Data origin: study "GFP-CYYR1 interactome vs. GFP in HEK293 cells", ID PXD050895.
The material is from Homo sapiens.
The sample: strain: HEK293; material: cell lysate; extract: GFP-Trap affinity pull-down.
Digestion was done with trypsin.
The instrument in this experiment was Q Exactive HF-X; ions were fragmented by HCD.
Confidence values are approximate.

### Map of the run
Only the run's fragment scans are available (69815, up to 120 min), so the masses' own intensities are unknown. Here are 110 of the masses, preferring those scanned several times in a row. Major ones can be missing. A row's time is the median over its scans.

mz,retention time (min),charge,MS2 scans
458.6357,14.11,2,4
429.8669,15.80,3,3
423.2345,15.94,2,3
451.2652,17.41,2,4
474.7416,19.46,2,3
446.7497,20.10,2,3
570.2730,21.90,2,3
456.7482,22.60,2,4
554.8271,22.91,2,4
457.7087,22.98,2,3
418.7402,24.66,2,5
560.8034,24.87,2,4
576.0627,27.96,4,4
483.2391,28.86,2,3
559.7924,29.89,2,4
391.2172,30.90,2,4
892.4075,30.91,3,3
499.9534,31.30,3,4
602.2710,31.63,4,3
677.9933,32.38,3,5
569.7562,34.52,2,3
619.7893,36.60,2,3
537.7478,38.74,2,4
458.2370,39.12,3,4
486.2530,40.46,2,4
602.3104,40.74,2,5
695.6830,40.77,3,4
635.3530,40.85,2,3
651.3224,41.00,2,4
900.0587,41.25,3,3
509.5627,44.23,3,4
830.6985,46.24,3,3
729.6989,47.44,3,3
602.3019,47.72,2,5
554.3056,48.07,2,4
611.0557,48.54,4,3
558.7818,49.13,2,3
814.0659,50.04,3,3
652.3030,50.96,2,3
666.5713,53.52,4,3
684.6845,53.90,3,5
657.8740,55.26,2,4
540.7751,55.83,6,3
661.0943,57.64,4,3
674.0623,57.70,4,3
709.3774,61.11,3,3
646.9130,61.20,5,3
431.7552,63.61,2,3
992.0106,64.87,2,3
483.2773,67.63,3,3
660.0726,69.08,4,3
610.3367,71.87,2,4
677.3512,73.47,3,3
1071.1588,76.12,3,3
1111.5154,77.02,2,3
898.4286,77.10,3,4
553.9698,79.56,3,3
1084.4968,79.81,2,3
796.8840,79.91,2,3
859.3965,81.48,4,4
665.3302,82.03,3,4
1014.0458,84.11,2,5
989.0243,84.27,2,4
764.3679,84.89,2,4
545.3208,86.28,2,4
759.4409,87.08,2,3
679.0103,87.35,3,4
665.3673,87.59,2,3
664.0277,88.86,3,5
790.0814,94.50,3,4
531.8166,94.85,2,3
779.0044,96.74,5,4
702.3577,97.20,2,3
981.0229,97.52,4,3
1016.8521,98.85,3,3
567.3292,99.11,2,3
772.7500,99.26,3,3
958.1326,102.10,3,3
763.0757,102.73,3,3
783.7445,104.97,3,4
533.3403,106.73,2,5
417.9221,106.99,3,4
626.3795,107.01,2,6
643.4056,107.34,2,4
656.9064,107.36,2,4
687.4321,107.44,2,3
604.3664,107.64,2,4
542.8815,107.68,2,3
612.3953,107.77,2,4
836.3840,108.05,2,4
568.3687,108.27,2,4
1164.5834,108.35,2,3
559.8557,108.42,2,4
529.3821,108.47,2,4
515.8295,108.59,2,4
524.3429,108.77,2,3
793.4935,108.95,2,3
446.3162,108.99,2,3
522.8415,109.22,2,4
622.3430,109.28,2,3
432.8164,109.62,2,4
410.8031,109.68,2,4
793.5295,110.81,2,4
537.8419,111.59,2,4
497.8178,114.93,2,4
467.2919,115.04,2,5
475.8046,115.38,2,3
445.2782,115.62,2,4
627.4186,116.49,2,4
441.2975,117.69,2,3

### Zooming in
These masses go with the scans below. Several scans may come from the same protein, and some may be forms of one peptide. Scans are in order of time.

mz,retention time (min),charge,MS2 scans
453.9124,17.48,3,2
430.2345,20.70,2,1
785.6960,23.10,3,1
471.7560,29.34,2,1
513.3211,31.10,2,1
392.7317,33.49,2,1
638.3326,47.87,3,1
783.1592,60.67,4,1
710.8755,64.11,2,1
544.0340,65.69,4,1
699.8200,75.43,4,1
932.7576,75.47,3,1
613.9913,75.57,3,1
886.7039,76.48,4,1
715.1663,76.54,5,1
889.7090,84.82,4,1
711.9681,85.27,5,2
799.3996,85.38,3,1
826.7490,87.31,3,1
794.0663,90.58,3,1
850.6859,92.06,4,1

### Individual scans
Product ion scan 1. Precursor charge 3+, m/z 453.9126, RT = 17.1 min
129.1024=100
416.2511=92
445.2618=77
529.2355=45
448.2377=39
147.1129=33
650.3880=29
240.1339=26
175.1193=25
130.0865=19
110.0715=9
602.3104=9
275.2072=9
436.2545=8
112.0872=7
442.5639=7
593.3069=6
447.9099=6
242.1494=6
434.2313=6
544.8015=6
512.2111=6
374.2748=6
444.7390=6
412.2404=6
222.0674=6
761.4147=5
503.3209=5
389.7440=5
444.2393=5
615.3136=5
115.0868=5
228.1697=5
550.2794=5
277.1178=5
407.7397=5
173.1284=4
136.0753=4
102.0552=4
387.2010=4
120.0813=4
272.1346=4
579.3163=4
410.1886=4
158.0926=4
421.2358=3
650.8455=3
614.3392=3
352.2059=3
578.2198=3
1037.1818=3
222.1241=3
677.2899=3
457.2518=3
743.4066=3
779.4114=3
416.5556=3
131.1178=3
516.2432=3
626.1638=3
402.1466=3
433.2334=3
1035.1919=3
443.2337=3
Peak identities: 112.0872 imm R-NH3 | 120.0813 imm F | 158.0926 y_1-NH3 | 175.1193 y_1 | 272.1346 b_2 | 352.2059 y_6 2+ | 407.7397 y_7-NH3 2+ | 416.2511 y_7 2+ | 447.9099 parent-H2O 3+ | 448.2377 parent-NH3 3+ | 512.2111 b_5-NH3 | 529.2355 b_5 | 544.8015 y_10 2+ | 593.3069 b_11 2+ | 602.3104 y_11 2+
Match: RDAADKPRGFAR, probability 90%
Source protein: Chromobox protein homolog 3 (CBX3, Q13185)

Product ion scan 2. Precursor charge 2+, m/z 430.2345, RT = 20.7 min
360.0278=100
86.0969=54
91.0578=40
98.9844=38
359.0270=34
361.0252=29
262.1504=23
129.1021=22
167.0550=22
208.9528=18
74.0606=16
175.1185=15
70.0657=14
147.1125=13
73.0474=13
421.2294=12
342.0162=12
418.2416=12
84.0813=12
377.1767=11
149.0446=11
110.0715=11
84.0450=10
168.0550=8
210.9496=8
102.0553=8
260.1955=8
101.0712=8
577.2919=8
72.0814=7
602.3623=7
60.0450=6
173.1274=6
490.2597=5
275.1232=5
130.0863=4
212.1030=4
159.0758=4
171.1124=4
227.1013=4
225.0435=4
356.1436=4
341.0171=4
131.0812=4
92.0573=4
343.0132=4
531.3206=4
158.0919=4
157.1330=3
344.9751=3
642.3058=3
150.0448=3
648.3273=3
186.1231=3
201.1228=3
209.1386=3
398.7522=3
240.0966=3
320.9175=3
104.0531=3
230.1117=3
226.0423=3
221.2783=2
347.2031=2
Peak identities: 74.0606 imm T | 84.0450 imm E-H2O | 86.0969 imm L/I | 101.0712 a_1 | 102.0553 imm E | 158.0919 y_1-NH3 | 175.1185 y_1 | 230.1117 a_2 | 240.0966 b_2-H2O | 347.2031 y_3 | 418.2416 y_4 | 421.2294 parent-H2O 2+ | 531.3206 y_5 | 602.3623 y_6
Match: QEAIATAR, probability 99%
Source protein: 2-(3-amino-3-carboxypropyl)histidine synthase subunit 1 (DPH1, Q9BZG8)
Probably co-isolated: TGKPEEASLDSR [z=3] - 159.0758 b_2 | 262.1504 y_2 | 377.1767 y_3 | 490.2597 y_4 | 577.2919 y_5 | 642.3058 b_6 | 648.3273 y_6

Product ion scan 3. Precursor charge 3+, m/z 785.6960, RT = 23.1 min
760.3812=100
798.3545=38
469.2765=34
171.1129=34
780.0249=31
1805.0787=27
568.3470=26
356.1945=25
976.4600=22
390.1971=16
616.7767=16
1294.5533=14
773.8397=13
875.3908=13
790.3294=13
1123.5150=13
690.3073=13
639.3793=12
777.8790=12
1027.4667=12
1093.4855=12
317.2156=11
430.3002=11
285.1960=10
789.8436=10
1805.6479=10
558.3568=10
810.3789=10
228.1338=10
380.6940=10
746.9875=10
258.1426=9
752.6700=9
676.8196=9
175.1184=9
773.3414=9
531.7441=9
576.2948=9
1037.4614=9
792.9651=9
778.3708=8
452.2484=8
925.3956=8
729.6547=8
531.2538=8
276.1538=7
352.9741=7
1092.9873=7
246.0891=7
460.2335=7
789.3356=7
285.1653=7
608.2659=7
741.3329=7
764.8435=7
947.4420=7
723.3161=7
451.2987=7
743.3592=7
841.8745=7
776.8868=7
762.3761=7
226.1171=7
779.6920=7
Peak identities: 171.1129 b_2 | 246.0891 int MN | 258.1426 y_2-H2O | 276.1538 y_2 | 380.6940 y_7 2+ | 390.1971 y_3 | 531.2538 b_9 2+ | 576.2948 y_5 | 608.2659 b_11-NH3 2+ | 616.7767 b_11 2+ | 690.3073 b_12 2+ | 743.3592 y_7-NH3 | 752.6700 y_20 3+ | 760.3812 y_7 | 764.8435 y_14-NH3 2+ | 773.3414 y_14 2+ | 773.8397 y_14 2+ isotope | 779.6920 parent-H2O 3+ | 780.0249 parent-NH3 3+ | 789.3356 b_14-H2O 2+ | 789.8436 b_14-NH3 2+ | 798.3545 b_14 2+ | 810.3789 b_7 | 841.8745 y_15 2+ | 925.3956 b_17-NH3 2+ | 947.4420 b_8 | 976.4600 y_9 | 1027.4667 y_18 2+ | 1092.9873 y_19 2+ | 1093.4855 y_19 2+ isotope | 1123.5150 y_10
Match: VAMNKEHHNGNFTDPSSVNEK, probability 99%
Source protein: Vacuole membrane protein 1 (VMP1, Q96GC9)

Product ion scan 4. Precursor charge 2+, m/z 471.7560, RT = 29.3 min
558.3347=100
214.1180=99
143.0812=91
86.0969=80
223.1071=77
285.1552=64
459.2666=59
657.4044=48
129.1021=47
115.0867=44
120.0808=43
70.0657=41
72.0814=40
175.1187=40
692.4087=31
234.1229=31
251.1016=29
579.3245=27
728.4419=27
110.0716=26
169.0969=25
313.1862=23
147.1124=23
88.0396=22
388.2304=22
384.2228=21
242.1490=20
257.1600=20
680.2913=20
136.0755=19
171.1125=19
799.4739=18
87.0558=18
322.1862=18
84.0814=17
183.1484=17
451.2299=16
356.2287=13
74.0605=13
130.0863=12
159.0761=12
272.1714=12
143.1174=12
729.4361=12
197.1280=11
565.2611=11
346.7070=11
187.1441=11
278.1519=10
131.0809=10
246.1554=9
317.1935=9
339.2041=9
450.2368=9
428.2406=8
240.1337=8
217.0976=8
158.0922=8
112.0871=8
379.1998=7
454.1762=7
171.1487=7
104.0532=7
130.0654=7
Peak identities: 84.0814 imm K-NH3 | 86.0969 imm L/I | 112.0871 imm R-NH3 | 120.0808 imm F | 136.0755 imm Y | 158.0922 y_1-NH3 | 175.1187 y_1 | 223.1071 a_2 | 251.1016 b_2 | 322.1862 y_2 | 346.7070 y_5 2+ | 428.2406 y_6 2+ | 451.2299 y_3 | 579.3245 y_4 | 692.4087 y_5
Match: SYLKEFR, probability 99%
Source protein: Very-long-chain enoyl-CoA reductase (TECR, Q9NZ01)
Probably co-isolated: NFDDATMK [z=2] - 147.1124 y_1 | 278.1519 y_2 | 379.1998 y_3 | 450.2368 y_4 | 565.2611 y_5 | 680.2913 y_6

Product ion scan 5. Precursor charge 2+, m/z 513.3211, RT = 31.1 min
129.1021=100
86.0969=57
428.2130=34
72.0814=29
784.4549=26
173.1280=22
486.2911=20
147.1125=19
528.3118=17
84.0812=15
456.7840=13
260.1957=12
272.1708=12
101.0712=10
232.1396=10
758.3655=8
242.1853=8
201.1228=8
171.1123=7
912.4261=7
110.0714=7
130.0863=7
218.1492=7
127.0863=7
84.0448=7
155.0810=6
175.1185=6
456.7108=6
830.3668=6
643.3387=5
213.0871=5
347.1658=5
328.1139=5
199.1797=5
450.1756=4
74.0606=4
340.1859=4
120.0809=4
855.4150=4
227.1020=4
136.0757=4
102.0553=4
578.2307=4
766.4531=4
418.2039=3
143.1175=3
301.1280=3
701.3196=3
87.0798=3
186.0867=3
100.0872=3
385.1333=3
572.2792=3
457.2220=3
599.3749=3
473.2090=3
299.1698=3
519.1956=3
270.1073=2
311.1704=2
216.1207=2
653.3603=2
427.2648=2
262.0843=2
Peak identities: 84.0448 imm E-H2O | 84.0812 imm K-NH3 | 86.0969 imm L/I | 101.0712 imm Q | 102.0553 imm E | 129.1021 y_1-H2O | 130.0863 y_1-NH3 | 147.1125 y_1 | 242.1853 b_2 | 260.1957 y_2 | 299.1698 int GQI | 340.1859 int IPE | 427.2648 b_4 | 486.2911 y_4 | 599.3749 y_5 | 784.4549 y_7
Match: LKGQIPEIK, probability 99%
Source protein: Prefoldin subunit 3 (VBP1, P61758)
Probably co-isolated: LGPDDPNVAK [z=2] - 171.1123 b_2 | 218.1492 y_2 | 528.3118 y_5 | 643.3387 y_6 | 758.3655 y_7 | 855.4150 y_8

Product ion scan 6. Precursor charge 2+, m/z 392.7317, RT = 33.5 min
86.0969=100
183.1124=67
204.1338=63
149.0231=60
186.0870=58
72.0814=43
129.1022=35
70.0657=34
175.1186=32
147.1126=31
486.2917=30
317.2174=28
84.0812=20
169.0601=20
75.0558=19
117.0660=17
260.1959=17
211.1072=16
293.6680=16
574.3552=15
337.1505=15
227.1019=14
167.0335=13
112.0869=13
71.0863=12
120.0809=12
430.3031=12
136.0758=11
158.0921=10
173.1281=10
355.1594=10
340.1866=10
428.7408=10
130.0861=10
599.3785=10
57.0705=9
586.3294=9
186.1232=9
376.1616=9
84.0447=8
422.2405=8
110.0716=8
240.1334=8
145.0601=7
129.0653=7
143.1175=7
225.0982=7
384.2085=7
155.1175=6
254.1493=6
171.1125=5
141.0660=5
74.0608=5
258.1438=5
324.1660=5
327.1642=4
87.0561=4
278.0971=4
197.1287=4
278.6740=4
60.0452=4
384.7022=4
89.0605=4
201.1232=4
Against scan 5, the neutral mass is about 241.18 Da lighter. Shared peaks include scan 5's y_1, y_2, y_4 and y_5. Moved by the same mass: scan 5's b_4 to 186.0870 (b_2 here).
Peak identities: 70.0657 imm P | 84.0447 imm E-H2O | 84.0812 imm K-NH3 | 86.0969 imm L/I | 129.1022 y_1-H2O | 130.0861 y_1-NH3 | 147.1126 y_1 | 158.0921 a_2 | 169.0601 b_2-NH3 | 186.0870 b_2 | 260.1959 y_2 | 340.1866 int IPE | 486.2917 y_4 | 599.3785 y_5
Match: GQIPEIK, probability 90%
Source protein: Prefoldin subunit 3 (VBP1, P61758)

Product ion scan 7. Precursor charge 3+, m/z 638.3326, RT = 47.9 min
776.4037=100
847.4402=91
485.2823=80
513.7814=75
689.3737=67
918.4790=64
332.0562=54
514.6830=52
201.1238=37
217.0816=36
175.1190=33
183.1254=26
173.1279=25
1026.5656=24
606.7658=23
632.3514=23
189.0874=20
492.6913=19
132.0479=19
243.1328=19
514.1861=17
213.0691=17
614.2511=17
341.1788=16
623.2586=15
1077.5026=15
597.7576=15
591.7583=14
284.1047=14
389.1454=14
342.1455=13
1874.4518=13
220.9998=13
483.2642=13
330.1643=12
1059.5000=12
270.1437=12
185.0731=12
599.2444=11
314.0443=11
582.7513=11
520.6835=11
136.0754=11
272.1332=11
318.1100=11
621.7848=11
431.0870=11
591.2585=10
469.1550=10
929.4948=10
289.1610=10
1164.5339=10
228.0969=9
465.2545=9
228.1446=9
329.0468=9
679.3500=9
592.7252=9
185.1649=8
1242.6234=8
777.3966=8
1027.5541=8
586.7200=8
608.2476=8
Peak identities: 175.1190 y_1 | 189.0874 a_2 | 217.0816 b_2 | 228.1446 y_2-H2O | 330.1643 b_3 | 465.2545 y_8 2+ | 513.7814 y_9 2+ | 929.4948 y_8 | 1026.5656 y_9 | 1242.6234 y_11
Match: SEIEVISEPPEEKVTAR, probability 90%
Source protein: SLIT-ROBO Rho GTPase-activating protein 2 (SRGAP2, O75044)

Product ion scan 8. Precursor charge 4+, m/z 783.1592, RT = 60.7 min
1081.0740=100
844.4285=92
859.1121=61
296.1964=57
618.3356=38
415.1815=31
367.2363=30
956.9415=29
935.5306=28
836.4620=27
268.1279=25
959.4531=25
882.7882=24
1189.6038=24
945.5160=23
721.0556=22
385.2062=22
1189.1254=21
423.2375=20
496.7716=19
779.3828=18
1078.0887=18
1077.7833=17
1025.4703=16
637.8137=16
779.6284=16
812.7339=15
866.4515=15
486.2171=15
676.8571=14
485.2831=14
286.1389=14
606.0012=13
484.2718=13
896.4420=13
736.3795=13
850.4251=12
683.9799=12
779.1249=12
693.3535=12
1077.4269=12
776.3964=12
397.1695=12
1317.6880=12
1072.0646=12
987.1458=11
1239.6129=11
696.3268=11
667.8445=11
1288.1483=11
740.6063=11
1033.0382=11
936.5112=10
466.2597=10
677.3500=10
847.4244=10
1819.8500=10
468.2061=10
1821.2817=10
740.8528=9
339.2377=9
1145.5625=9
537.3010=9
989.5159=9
Peak identities: 268.1279 b_3-H2O | 286.1389 b_3 | 296.1964 int PVV | 367.2363 int PVVA | 385.2062 b_4 | 415.1815 int PTSE | 466.2597 b_5-H2O | 484.2718 b_5 | 537.3010 b_6-H2O | 618.3356 y_5 | 721.0556 y_19 3+ | 844.4285 y_7 | 859.1121 y_23 3+ | 882.7882 y_24 3+ | 936.5112 y_16-H2O 2+ | 945.5160 y_16 2+ | 959.4531 y_8 | 1072.0646 y_19-H2O 2+ | 1081.0740 y_19 2+ | 1189.1254 y_21 2+ | 1239.6129 y_22 2+ | 1288.1483 y_23 2+
Match: TSPVVAPTSEPSSPLHTQLLKDPEPAFQR, probability 90%
Source protein: SLIT-ROBO Rho GTPase-activating protein 2 (SRGAP2, O75044)

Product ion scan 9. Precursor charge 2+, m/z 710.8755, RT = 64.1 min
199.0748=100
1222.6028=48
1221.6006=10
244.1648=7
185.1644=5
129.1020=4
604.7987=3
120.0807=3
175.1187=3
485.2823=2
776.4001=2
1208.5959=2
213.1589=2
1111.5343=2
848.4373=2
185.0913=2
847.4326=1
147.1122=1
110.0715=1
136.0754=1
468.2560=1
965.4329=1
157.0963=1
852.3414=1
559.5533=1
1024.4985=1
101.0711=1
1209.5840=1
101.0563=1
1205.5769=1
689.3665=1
Peak identities: 120.0807 imm F | 129.1020 y_1-H2O | 136.0754 imm Y | 147.1122 y_1 | 185.1644 a_2 | 213.1589 b_2 | 244.1648 y_2 | 604.7987 y_10 2+ | 1024.4985 y_8 | 1111.5343 y_9 | 1208.5959 y_10
Match: VLPSNYNFEIPK, probability 90%
Source protein: 2-(3-amino-3-carboxypropyl)histidine synthase subunit 1 (DPH1, Q9BZG8)

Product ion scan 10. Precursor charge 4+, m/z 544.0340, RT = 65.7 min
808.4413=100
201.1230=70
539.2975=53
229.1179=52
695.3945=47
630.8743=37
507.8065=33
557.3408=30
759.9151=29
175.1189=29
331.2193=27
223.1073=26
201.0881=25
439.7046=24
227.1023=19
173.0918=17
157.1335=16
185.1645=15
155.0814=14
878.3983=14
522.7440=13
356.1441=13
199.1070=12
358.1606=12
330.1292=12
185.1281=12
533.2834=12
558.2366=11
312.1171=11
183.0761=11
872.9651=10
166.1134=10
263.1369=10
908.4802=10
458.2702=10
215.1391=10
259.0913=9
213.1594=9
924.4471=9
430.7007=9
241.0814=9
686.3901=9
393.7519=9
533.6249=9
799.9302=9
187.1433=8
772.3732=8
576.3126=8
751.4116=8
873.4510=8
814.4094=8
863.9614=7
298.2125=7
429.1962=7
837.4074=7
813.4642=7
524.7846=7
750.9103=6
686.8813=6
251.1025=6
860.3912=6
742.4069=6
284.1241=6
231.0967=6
Peak identities: 166.1134 y_2 2+ | 173.0918 int EA-CO | 175.1189 y_1 | 183.0761 int EA-H2O | 185.1645 int VL-CO | 199.1070 int EP-CO | 201.0881 int EA | 201.1230 a_2 | 213.1594 int VL | 227.1023 int EP | 229.1179 b_2 | 231.0967 int EE-CO | 241.0814 int EE-H2O | 259.0913 int EE | 312.1171 int EEA-H2O | 330.1292 int EEA | 331.2193 y_2 | 356.1441 int EPE | 358.1606 b_3 | 393.7519 y_6 2+ | 429.1962 b_4 | 458.2702 y_7 2+ | 507.8065 y_8 2+ | 539.2975 y_13 3+ | 557.3408 y_9 2+ | 558.2366 b_5 | 630.8743 y_10 2+ | 686.3901 y_11-H2O 2+ | 686.8813 y_11-NH3 2+ | 695.3945 y_11 2+ | 750.9103 y_12-H2O 2+ | 751.4116 y_12-H2O 2+ isotope | 759.9151 y_12 2+ | 799.9302 y_13-NH3 2+ | 808.4413 y_13 2+ | 863.9614 y_14-H2O 2+ | 872.9651 y_14 2+ | 908.4802 y_15 2+
Match: VEEAEPEEFVVEKVLDRR, probability 99%
Source protein: Chromobox protein homolog 3 (CBX3, Q13185)

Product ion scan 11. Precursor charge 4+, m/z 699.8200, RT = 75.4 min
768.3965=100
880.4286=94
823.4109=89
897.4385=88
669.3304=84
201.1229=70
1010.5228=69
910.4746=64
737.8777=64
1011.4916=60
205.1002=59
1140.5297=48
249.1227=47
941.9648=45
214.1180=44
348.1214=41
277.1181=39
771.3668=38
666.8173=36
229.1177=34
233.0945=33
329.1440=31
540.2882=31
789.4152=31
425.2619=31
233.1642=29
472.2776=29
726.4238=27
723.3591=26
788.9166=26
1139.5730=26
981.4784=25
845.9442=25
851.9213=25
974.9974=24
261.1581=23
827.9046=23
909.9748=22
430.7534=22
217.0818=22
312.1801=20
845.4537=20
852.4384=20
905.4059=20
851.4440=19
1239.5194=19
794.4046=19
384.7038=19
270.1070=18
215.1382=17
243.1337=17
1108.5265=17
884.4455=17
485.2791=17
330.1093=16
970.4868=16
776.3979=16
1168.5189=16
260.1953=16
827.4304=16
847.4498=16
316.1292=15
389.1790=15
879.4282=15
Peak identities: 205.1002 a_2 | 233.0945 b_2 | 312.1801 y_2 | 330.1093 b_3-H2O | 348.1214 b_3 | 384.7038 y_6 2+ | 425.2619 y_3 | 540.2882 y_4 | 669.3304 y_5 | 768.3965 y_6 | 879.4282 y_7-H2O | 897.4385 y_7 | 905.4059 y_14 2+ | 1010.5228 y_8 | 1139.5730 y_9 | 1168.5189 y_19 2+
Match: MTDLSDNPIHESMWELEVEDLHR, probability 99%
Source protein: RecQ-mediated genome instability protein 2 (RMI2, Q96E14)

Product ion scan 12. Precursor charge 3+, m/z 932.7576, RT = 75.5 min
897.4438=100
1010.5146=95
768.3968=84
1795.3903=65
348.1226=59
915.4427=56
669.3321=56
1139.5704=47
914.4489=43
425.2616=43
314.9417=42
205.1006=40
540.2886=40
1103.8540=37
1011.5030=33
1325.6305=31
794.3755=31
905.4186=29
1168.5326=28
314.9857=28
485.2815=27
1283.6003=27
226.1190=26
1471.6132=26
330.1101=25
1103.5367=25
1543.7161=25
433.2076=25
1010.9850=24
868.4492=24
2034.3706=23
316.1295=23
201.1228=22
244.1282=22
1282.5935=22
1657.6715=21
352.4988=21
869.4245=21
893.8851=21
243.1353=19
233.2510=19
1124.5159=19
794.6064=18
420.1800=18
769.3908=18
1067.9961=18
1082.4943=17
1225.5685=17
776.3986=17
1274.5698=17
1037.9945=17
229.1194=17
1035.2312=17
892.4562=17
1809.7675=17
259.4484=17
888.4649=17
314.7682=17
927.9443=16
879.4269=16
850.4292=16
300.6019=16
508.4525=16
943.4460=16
The same neutral mass as scan 11, at another charge and at about the same time. Recurring here: that scan's y_4, y_5, y_6, y_7, y_8, y_9, y_14 2+ and y_19 2+.
Peak identities: 201.1228 int LS | 205.1006 a_2 | 229.1194 int DL | 243.1353 int EL | 316.1295 int WE | 330.1101 b_3-H2O | 348.1226 b_3 | 425.2616 y_3 | 540.2886 y_4 | 669.3321 y_5 | 768.3968 y_6 | 879.4269 y_7-H2O | 893.8851 b_15 2+ | 897.4438 y_7 | 905.4186 y_14 2+ | 1010.5146 y_8 | 1124.5159 b_10 | 1139.5704 y_9 | 1168.5326 y_19 2+ | 1282.5935 y_21 2+ | 1325.6305 y_10 | 1471.6132 b_13 | 1543.7161 y_12 | 1657.6715 b_14
Match: MTDLSDNPIHESMWELEVEDLHR, probability 99%
Source protein: RecQ-mediated genome instability protein 2 (RMI2, Q96E14)

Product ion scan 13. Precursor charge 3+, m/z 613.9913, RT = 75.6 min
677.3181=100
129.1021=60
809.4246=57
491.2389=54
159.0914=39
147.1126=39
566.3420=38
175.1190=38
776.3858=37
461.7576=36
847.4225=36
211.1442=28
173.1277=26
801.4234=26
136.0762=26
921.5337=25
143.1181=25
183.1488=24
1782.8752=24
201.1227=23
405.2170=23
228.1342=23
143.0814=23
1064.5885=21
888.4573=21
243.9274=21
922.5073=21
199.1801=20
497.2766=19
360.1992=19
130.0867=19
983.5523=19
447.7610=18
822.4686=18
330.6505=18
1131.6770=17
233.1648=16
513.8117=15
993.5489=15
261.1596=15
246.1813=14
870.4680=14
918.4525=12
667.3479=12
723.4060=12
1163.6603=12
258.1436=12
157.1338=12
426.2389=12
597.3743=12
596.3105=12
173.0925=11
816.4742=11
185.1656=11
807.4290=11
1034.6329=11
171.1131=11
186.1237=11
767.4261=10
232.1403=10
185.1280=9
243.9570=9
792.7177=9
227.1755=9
Peak identities: 143.0814 b_2 | 143.1181 int AV-CO | 157.1338 int LA-CO | 159.0914 imm W | 171.1131 int AV | 175.1190 y_1 | 183.1488 int PL-CO | 185.1280 int LA | 186.1237 a_3 | 211.1442 int PL | 232.1403 y_2 | 330.6505 y_5-NH3 2+ | 360.1992 y_3 | 405.2170 b_9 2+ | 461.7576 b_10 2+ | 491.2389 y_4 | 497.2766 b_11 2+ | 677.3181 y_5 | 776.3858 y_6 | 809.4246 b_9 | 847.4225 y_7 | 918.4525 y_8 | 922.5073 b_10 | 993.5489 b_11 | 1064.5885 b_12 | 1163.6603 b_13
Match: AAAGRGPLDLAAVWMQGR, probability 99%
Source protein: RecQ-mediated genome instability protein 2 (RMI2, Q96E14)

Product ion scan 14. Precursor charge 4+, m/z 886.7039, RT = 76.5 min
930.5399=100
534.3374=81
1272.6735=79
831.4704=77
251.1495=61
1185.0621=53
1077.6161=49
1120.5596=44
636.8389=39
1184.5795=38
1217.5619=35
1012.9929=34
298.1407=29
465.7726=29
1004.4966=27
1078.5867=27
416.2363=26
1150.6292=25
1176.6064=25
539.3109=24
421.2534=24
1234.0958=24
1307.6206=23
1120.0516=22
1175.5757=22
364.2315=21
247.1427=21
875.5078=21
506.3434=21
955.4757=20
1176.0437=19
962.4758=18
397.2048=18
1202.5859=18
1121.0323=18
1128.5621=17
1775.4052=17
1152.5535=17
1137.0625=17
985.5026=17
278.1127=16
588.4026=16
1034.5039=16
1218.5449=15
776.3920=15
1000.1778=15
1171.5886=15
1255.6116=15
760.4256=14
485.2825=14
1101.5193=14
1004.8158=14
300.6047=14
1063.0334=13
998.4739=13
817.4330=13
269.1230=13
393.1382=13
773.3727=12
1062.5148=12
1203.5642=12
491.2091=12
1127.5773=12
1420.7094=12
Peak identities: 247.1427 int VF | 251.1495 b_2 | 269.1230 int PGN | 364.2315 b_3 | 397.2048 int GIPE | 416.2363 b_8 2+ | 421.2534 b_4 | 465.7726 b_9 2+ | 491.2091 int FVED | 506.3434 a_5 | 534.3374 b_5 | 539.3109 b_10 2+ | 588.4026 y_5 | 636.8389 y_12 2+ | 760.4256 b_7 | 831.4704 b_8 | 875.5078 y_8 | 930.5399 b_9 | 955.4757 y_17 2+ | 1004.4966 y_18-NH3 2+ | 1012.9929 y_18 2+ | 1062.5148 y_19 2+ | 1077.6161 b_10 | 1120.0516 y_20 2+ | 1120.5596 y_20 2+ isotope | 1127.5773 b_20-H2O 2+ | 1175.5757 y_21-H2O 2+ | 1176.0437 y_21-NH3 2+ | 1184.5795 y_21 2+ | 1234.0958 y_22 2+ | 1272.6735 y_12 | 1307.6206 y_23 2+
Match: LHLGIPEAVFVEDVDSFM(ox)KQPGNETADTVLKK, probability 99%
Source protein: Prefoldin subunit 3 (VBP1, P61758)

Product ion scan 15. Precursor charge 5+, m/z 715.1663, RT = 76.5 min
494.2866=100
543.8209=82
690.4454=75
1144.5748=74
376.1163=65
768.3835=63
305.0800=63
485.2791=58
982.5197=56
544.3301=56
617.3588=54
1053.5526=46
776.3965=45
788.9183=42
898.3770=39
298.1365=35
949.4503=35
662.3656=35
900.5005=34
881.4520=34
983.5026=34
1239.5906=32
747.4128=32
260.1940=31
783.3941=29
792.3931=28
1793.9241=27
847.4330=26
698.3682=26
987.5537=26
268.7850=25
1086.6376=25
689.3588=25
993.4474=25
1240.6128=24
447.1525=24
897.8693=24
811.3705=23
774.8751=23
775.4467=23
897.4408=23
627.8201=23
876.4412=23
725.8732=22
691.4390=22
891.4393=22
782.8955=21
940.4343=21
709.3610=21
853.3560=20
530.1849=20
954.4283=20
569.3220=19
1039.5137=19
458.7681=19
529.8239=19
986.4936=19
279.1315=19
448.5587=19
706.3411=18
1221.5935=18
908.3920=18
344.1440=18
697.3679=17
Peak identities: 260.1940 y_2 | 298.1365 int PEA | 344.1440 int VED | 458.7681 b_8 2+ | 485.2791 b_9-H2O 2+ | 494.2866 b_9 2+ | 543.8209 b_10 2+ | 617.3588 b_11 2+ | 627.8201 y_12-H2O 2+ | 690.4454 b_6 | 747.4128 y_7 | 788.9183 b_14 2+ | 891.4393 y_16 2+ | 940.4343 y_17-NH3 2+ | 987.5537 b_9 | 1086.6376 b_10 | 1144.5748 y_11
Match: RLHLGIPEAVFVEDVDSFM(ox)KQPGNETADTVLK, probability 90%
Source protein: Prefoldin subunit 3 (VBP1, P61758)

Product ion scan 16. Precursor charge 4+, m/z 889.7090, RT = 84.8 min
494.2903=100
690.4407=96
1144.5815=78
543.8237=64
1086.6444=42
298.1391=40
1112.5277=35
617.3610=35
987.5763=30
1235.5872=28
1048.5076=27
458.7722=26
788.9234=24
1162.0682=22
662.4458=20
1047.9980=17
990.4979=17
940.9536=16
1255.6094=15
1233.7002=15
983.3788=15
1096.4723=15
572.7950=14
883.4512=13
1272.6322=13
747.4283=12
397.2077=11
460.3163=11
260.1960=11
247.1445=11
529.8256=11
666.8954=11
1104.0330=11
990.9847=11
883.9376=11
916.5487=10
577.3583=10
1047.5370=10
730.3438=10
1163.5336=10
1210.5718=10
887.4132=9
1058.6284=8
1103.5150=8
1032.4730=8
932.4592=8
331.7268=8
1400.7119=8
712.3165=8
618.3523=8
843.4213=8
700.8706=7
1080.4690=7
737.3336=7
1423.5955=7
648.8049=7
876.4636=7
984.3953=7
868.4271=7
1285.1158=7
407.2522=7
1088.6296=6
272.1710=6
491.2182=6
Compared with scan 15, this peptide measures about 15.99 Da lighter. The peaks in common include that scan's b_9 2+, b_10, b_10 2+, b_11 2+, b_14 2+, y_2, y_7 and y_11. Shifted by that mass, divided by the ion's charge: that scan's y_16 2+ to 883.4512.
Peak identities: 247.1445 int VF | 260.1960 y_2 | 298.1391 int PEA | 397.2077 int GIPE | 407.2522 b_3 | 458.7722 b_8 2+ | 460.3163 y_4 | 494.2903 b_9 2+ | 543.8237 b_10 2+ | 572.7950 y_11 2+ | 577.3583 b_5 | 617.3610 b_11 2+ | 662.4458 a_6 | 666.8954 b_12 2+ | 690.4407 b_6 | 700.8706 y_13 2+ | 747.4283 y_7 | 788.9234 b_14 2+ | 876.4636 y_8 | 883.4512 y_16 2+ | 916.5487 b_8 | 932.4592 y_17-NH3 2+ | 940.9536 y_17 2+ | 987.5763 b_9 | 990.4979 y_9 | 1047.5370 y_10 | 1047.9980 y_19 2+ | 1048.5076 y_19 2+ isotope | 1086.6444 b_10 | 1103.5150 y_20-H2O 2+ | 1104.0330 y_20-NH3 2+ | 1112.5277 y_20 2+ | 1144.5815 y_11 | 1162.0682 y_21 2+ | 1233.7002 b_11 | 1235.5872 y_22 2+ | 1255.6094 y_12-NH3 | 1272.6322 y_12 | 1285.1158 y_23 2+ | 1400.7119 y_13
Match: RLHLGIPEAVFVEDVDSFMKQPGNETADTVLK, probability 99%
Source protein: Prefoldin subunit 3 (VBP1, P61758)

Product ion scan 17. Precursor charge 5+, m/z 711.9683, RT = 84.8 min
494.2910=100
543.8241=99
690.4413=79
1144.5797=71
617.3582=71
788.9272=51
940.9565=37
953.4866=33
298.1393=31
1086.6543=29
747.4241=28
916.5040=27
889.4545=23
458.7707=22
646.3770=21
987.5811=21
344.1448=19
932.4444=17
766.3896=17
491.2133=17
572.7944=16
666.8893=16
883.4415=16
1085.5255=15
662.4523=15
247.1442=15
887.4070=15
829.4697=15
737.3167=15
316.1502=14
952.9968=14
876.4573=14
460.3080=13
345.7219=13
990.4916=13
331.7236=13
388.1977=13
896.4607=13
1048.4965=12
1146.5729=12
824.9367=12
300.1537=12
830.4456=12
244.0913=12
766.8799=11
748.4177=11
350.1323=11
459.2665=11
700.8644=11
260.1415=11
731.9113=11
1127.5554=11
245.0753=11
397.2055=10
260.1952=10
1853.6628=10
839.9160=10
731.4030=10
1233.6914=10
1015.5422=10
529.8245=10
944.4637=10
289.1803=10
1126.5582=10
Same neutral mass as scan 16, at another charge and at about the same time. Recurring here: scan 16's y_7, y_8, y_9, y_11, y_11 2+, y_13 2+, y_16 2+ and y_17 2+.
Peak identities: 244.0913 int NE | 245.0753 int ED | 247.1442 int VF | 260.1415 int MK | 260.1952 y_2 | 289.1803 b_5 2+ | 298.1393 int PEA | 300.1537 int EAV | 316.1502 int DTV | 344.1448 int VED | 345.7219 b_6 2+ | 350.1323 int DSF | 388.1977 int MKQ | 397.2055 int GIPE | 458.7707 b_8 2+ | 460.3080 y_4 | 491.2133 int FVED | 494.2910 b_9 2+ | 543.8241 b_10 2+ | 572.7944 y_11 2+ | 617.3582 b_11 2+ | 646.3770 y_6 | 666.8893 b_12 2+ | 690.4413 b_6 | 700.8644 y_13 2+ | 731.4030 b_13 2+ | 731.9113 b_13 2+ isotope | 747.4241 y_7 | 766.3896 y_14 2+ | 788.9272 b_14 2+ | 829.4697 b_15-H2O 2+ | 839.9160 y_15 2+ | 876.4573 y_8 | 883.4415 y_16 2+ | 932.4444 y_17-NH3 2+ | 940.9565 y_17 2+ | 987.5811 b_9 | 990.4916 y_9 | 1086.6543 b_10 | 1126.5582 y_11-H2O | 1127.5554 y_11-NH3 | 1144.5797 y_11 | 1233.6914 b_11
Match: RLHLGIPEAVFVEDVDSFMKQPGNETADTVLK, probability 99%
Source protein: Prefoldin subunit 3 (VBP1, P61758)

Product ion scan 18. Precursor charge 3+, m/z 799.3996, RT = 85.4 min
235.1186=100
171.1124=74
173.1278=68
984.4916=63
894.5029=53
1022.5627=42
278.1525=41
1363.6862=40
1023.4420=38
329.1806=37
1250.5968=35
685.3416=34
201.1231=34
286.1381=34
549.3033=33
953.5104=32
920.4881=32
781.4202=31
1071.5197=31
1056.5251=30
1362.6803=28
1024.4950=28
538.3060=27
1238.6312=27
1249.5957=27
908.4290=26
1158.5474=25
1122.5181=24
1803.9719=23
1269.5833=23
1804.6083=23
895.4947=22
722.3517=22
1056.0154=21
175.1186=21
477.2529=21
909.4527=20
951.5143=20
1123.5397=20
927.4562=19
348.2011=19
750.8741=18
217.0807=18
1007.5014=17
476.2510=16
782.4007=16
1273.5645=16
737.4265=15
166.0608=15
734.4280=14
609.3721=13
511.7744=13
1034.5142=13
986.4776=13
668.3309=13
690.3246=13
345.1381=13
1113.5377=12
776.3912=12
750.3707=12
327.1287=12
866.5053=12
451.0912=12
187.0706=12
Peak identities: 171.1124 b_2 | 278.1525 y_2 | 286.1381 b_3 | 345.1381 int GATD | 538.3060 y_4 | 609.3721 int PERII | 668.3309 b_6 | 685.3416 y_5 | 734.4280 y_6-CH4SO | 781.4202 b_7 | 866.5053 a_8 | 894.5029 b_8 | 909.4527 y_7-H2O | 920.4881 y_8-CH4SO | 927.4562 y_7 | 951.5143 b_9 | 984.4916 y_8 | 1007.5014 y_18 2+ | 1022.5627 b_10 | 1056.0154 y_19 2+ | 1056.5251 y_19 2+ isotope | 1071.5197 y_9 | 1113.5377 y_20 2+ | 1158.5474 y_10 | 1238.6312 b_12 | 1273.5645 y_11
Match: GLDPERIIGATDSSGELM(ox)FLMK, probability 99%
Source protein: Chromobox protein homolog 3 (CBX3, Q13185)

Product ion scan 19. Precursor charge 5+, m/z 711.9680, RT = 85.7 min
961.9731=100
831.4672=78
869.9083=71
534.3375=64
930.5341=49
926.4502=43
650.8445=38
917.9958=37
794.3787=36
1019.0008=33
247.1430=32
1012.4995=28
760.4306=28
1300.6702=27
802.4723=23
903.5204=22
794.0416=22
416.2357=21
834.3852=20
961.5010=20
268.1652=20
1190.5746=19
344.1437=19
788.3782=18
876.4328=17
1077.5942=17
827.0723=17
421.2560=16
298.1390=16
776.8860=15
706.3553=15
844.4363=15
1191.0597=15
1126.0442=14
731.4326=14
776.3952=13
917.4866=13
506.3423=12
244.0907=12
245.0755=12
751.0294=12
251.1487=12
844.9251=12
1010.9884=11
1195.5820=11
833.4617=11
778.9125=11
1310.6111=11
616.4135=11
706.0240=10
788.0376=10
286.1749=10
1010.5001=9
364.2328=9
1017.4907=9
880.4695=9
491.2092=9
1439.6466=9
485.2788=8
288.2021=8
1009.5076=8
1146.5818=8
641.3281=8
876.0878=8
Against scan 14, the neutral mass is about 12.02 Da heavier. Shared peaks include scan 14's b_3, b_4, b_5, b_7, b_8, b_8 2+, b_9 and b_10. Moved by the same mass, divided by the ion's charge: that scan's y_17 2+ to 961.5010, y_18 2+ to 1019.0008, y_20 2+ to 1126.0442, y_21 2+ to 1190.5746.
Peak identities: 244.0907 int NE | 245.0755 int ED | 247.1430 int VF | 251.1487 b_2 | 268.1652 y_7 3+ | 286.1749 y_2-NH3 | 298.1390 int PEA | 344.1437 int VED | 364.2328 b_3 | 416.2357 b_8 2+ | 421.2560 b_4 | 491.2092 int FVED | 506.3423 a_5 | 534.3375 b_5 | 616.4135 y_5 | 641.3281 y_17 3+ | 650.8445 y_12 2+ | 706.3553 y_13-NH3 2+ | 731.4326 y_6 | 751.0294 y_20 3+ | 760.4306 b_7 | 778.9125 y_14 2+ | 794.0416 y_21 3+ | 794.3787 y_21 3+ isotope | 802.4723 y_7 | 827.0723 y_22 3+ | 831.4672 b_8 | 844.4363 y_15 2+ | 876.0878 y_23 3+ | 903.5204 y_8 | 930.5341 b_9 | 961.5010 y_17 2+ | 1010.5001 y_18-NH3 2+ | 1019.0008 y_18 2+ | 1077.5942 b_10 | 1126.0442 y_20 2+ | 1146.5818 y_10 | 1190.5746 y_21 2+ | 1300.6702 y_12
Match: LHLGIPEAVFVEDVDSFMKQPGNETADTVLK(fo)K, probability 60%; or LHLGIPEAVFVEDVDSFMKQPGNETADT(fo)VLKK, probability 20%
Positional isomers that this scan does not fully resolve.
Source protein: Prefoldin subunit 3 (VBP1, P61758), if the peptide is right

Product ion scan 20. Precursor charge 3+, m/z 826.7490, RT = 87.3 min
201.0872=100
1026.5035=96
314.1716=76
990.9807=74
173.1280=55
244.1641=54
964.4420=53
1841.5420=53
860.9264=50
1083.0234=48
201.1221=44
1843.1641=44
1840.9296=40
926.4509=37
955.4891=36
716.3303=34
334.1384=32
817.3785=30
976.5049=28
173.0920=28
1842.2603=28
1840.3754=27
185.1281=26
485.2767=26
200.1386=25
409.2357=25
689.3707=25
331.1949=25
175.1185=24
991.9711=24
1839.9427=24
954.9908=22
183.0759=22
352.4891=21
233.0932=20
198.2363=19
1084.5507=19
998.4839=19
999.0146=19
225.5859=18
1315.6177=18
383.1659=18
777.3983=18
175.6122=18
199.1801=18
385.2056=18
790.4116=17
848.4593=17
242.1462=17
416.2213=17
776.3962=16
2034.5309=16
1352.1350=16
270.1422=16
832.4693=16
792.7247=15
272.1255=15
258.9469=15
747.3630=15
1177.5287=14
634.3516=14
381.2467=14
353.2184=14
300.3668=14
Peak identities: 173.0920 a_2 | 183.0759 b_2-H2O | 201.0872 b_2 | 244.1641 y_2 | 314.1716 b_3 | 331.1949 y_3 | 409.2357 b_4-H2O | 634.3516 y_6 | 747.3630 y_14 2+ | 860.9264 y_17 2+ | 926.4509 y_18 2+ | 990.9807 y_19 2+ | 991.9711 b_20-H2O 2+ | 1026.5035 y_20 2+ | 1083.0234 y_21 2+
Match: EALLAEMGVAMREDGGTLGVFSPK, probability 90%
Source protein: Kinesin-like protein KIF1A (KIF1A, Q12756)

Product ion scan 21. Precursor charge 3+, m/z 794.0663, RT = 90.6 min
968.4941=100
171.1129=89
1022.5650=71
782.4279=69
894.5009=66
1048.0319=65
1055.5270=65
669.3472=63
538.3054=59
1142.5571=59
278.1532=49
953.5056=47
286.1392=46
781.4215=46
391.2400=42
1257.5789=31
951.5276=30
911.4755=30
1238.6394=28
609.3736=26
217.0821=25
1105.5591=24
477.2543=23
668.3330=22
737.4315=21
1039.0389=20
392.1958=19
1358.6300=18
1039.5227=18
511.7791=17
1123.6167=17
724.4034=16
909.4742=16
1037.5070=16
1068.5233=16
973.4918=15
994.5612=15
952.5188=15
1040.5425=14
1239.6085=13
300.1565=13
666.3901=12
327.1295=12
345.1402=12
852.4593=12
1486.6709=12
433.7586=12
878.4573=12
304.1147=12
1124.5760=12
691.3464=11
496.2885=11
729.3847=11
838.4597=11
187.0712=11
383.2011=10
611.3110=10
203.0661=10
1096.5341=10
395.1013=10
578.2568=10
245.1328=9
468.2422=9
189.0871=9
Compared with scan 18, the neutral mass is about 16.00 Da lighter. Shared peaks include that scan's b_6, b_7, b_8, b_9, b_10, b_12, y_2 and y_4. Moved by the same mass: scan 18's y_5 to 669.3472, y_7 to 911.4755, y_8 to 968.4941, y_9 to 1055.5270, y_10 to 1142.5571.
Peak identities: 171.1129 b_2 | 187.0712 int GE | 189.0871 int TD-CO | 203.0661 int DS | 217.0821 int TD | 245.1328 int LM | 278.1532 y_2 | 286.1392 b_3 | 300.1565 int GEL | 304.1147 int TDS | 345.1402 int GATD | 383.2011 y_6-NH3 2+ | 391.2400 y_3 | 496.2885 int PERI | 511.7791 b_10 2+ | 538.3054 y_4 | 609.3736 int PERII | 611.3110 b_12-NH3 2+ | 666.3901 int PERIIG | 668.3330 b_6 | 669.3472 y_5 | 781.4215 b_7 | 782.4279 y_6 | 894.5009 b_8 | 911.4755 y_7 | 951.5276 b_9 | 968.4941 y_8 | 994.5612 a_10 | 1022.5650 b_10 | 1037.5070 y_9-H2O | 1039.0389 y_19-H2O 2+ | 1039.5227 y_19-NH3 2+ | 1048.0319 y_19 2+ | 1055.5270 y_9 | 1096.5341 y_20-H2O 2+ | 1105.5591 y_20 2+ | 1123.6167 b_11 | 1142.5571 y_10 | 1238.6394 b_12 | 1257.5789 y_11 | 1358.6300 y_12
Match: GLDPERIIGATDSSGELMFLMK, probability 99%
Source protein: Chromobox protein homolog 3 (CBX3, Q13185)

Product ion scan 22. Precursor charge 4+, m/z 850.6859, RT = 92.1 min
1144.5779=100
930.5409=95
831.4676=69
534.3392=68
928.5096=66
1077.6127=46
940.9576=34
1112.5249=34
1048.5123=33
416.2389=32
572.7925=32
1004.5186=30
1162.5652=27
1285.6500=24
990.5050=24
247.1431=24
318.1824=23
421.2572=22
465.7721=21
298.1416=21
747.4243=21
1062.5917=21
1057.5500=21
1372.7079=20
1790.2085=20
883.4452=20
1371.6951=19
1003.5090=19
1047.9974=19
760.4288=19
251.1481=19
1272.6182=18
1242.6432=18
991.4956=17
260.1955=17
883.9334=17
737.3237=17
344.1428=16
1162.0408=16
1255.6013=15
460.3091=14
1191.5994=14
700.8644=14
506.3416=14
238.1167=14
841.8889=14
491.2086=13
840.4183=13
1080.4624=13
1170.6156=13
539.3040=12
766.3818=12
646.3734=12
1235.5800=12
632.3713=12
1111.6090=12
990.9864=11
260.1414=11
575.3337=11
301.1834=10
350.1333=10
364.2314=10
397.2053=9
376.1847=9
Relative to scan 17, this peptide measures about 156.09 Da lighter. The peaks in common include scan 17's y_7, y_9, y_11, y_11 2+, y_13 2+, y_14 2+, y_16 2+ and y_17 2+. Moved by the same mass, divided by the ion's charge: that scan's b_6 to 534.3392 (b_5 here), b_9 2+ to 416.2389 (b_8 2+ here), b_10 2+ to 465.7721 (b_9 2+ here), b_11 to 1077.6127 (b_10 here), b_11 2+ to 539.3040 (b_10 2+ here).
Peak identities: 247.1431 int VF | 251.1481 b_2 | 260.1414 int MK | 260.1955 y_2 | 344.1428 int VED | 350.1333 int DSF | 364.2314 b_3 | 376.1847 int FVE | 397.2053 int GIPE | 416.2389 b_8 2+ | 421.2572 b_4 | 460.3091 y_4 | 465.7721 b_9 2+ | 491.2086 int FVED | 506.3416 a_5 | 534.3392 b_5 | 539.3040 b_10 2+ | 572.7925 y_11 2+ | 575.3337 y_5 | 646.3734 y_6 | 700.8644 y_13 2+ | 747.4243 y_7 | 760.4288 b_7 | 766.3818 y_14 2+ | 831.4676 b_8 | 883.4452 y_16 2+ | 930.5409 b_9 | 940.9576 y_17 2+ | 990.5050 y_9 | 991.4956 b_18-H2O 2+ | 1047.9974 y_19 2+ | 1077.6127 b_10 | 1112.5249 y_20 2+ | 1144.5779 y_11 | 1162.0408 y_21 2+ | 1235.5800 y_22 2+ | 1255.6013 y_12-NH3 | 1272.6182 y_12
Match: LHLGIPEAVFVEDVDSFMKQPGNETADTVLK, probability 99%
Source protein: Prefoldin subunit 3 (VBP1, P61758)

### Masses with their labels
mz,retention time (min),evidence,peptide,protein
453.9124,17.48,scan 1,RDAADKPRGFAR,CBX3
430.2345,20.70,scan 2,QEAIATAR,DPH1
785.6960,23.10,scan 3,VAMNKEHHNGNFTDPSSVNEK,VMP1
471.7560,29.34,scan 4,SYLKEFR,TECR
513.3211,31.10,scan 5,LKGQIPEIK,VBP1
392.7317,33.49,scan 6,GQIPEIK,VBP1
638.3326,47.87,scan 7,SEIEVISEPPEEKVTAR,SRGAP2
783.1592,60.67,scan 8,TSPVVAPTSEPSSPLHTQLLKDPEPAFQR,SRGAP2
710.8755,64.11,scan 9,VLPSNYNFEIPK,DPH1
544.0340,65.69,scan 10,VEEAEPEEFVVEKVLDRR,CBX3
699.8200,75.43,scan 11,MTDLSDNPIHESMWELEVEDLHR,RMI2
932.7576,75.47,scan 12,MTDLSDNPIHESMWELEVEDLHR,RMI2
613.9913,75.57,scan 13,AAAGRGPLDLAAVWMQGR,RMI2
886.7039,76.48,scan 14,LHLGIPEAVFVEDVDSFM(ox)KQPGNETADTVLKK,VBP1
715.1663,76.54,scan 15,RLHLGIPEAVFVEDVDSFM(ox)KQPGNETADTVLK,VBP1
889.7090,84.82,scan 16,RLHLGIPEAVFVEDVDSFMKQPGNETADTVLK,VBP1
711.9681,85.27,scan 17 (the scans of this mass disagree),RLHLGIPEAVFVEDVDSFMKQPGNETADTVLK,VBP1
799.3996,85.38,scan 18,GLDPERIIGATDSSGELM(ox)FLMK,CBX3
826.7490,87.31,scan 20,EALLAEMGVAMREDGGTLGVFSPK,KIF1A
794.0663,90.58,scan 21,GLDPERIIGATDSSGELMFLMK,CBX3
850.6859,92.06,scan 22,LHLGIPEAVFVEDVDSFMKQPGNETADTVLK,VBP1

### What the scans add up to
- Scans 1, 10, 18 and 21: 3 peptides of Chromobox protein homolog 3 (CBX3, Q13185). These scans cover residues 22-39 and 108-141 of its 183 residues.
- Scans 2 and 9: 2 peptides of 2-(3-amino-3-carboxypropyl)histidine synthase subunit 1 (DPH1, Q9BZG8). These scans cover residues 48-59 and 273-280 of its 438 residues.
- Scans 5, 6, 14, 15, 16, 17 and 22: 5 peptides of Prefoldin subunit 3 (VBP1, P61758). These scans cover residues 20-52 and 74-82 of its 197 residues. Scan 19 may belong here too.
- Scans 7 and 8: 2 peptides of SLIT-ROBO Rho GTPase-activating protein 2 (SRGAP2, O75044). These scans cover residues 799-815 and 982-1010 of its 1071 residues.
- Scans 11, 12 and 13: 2 peptides of RecQ-mediated genome instability protein 2 (RMI2, Q96E14). These scans cover residues 46-63 and 122-144 of its 147 residues.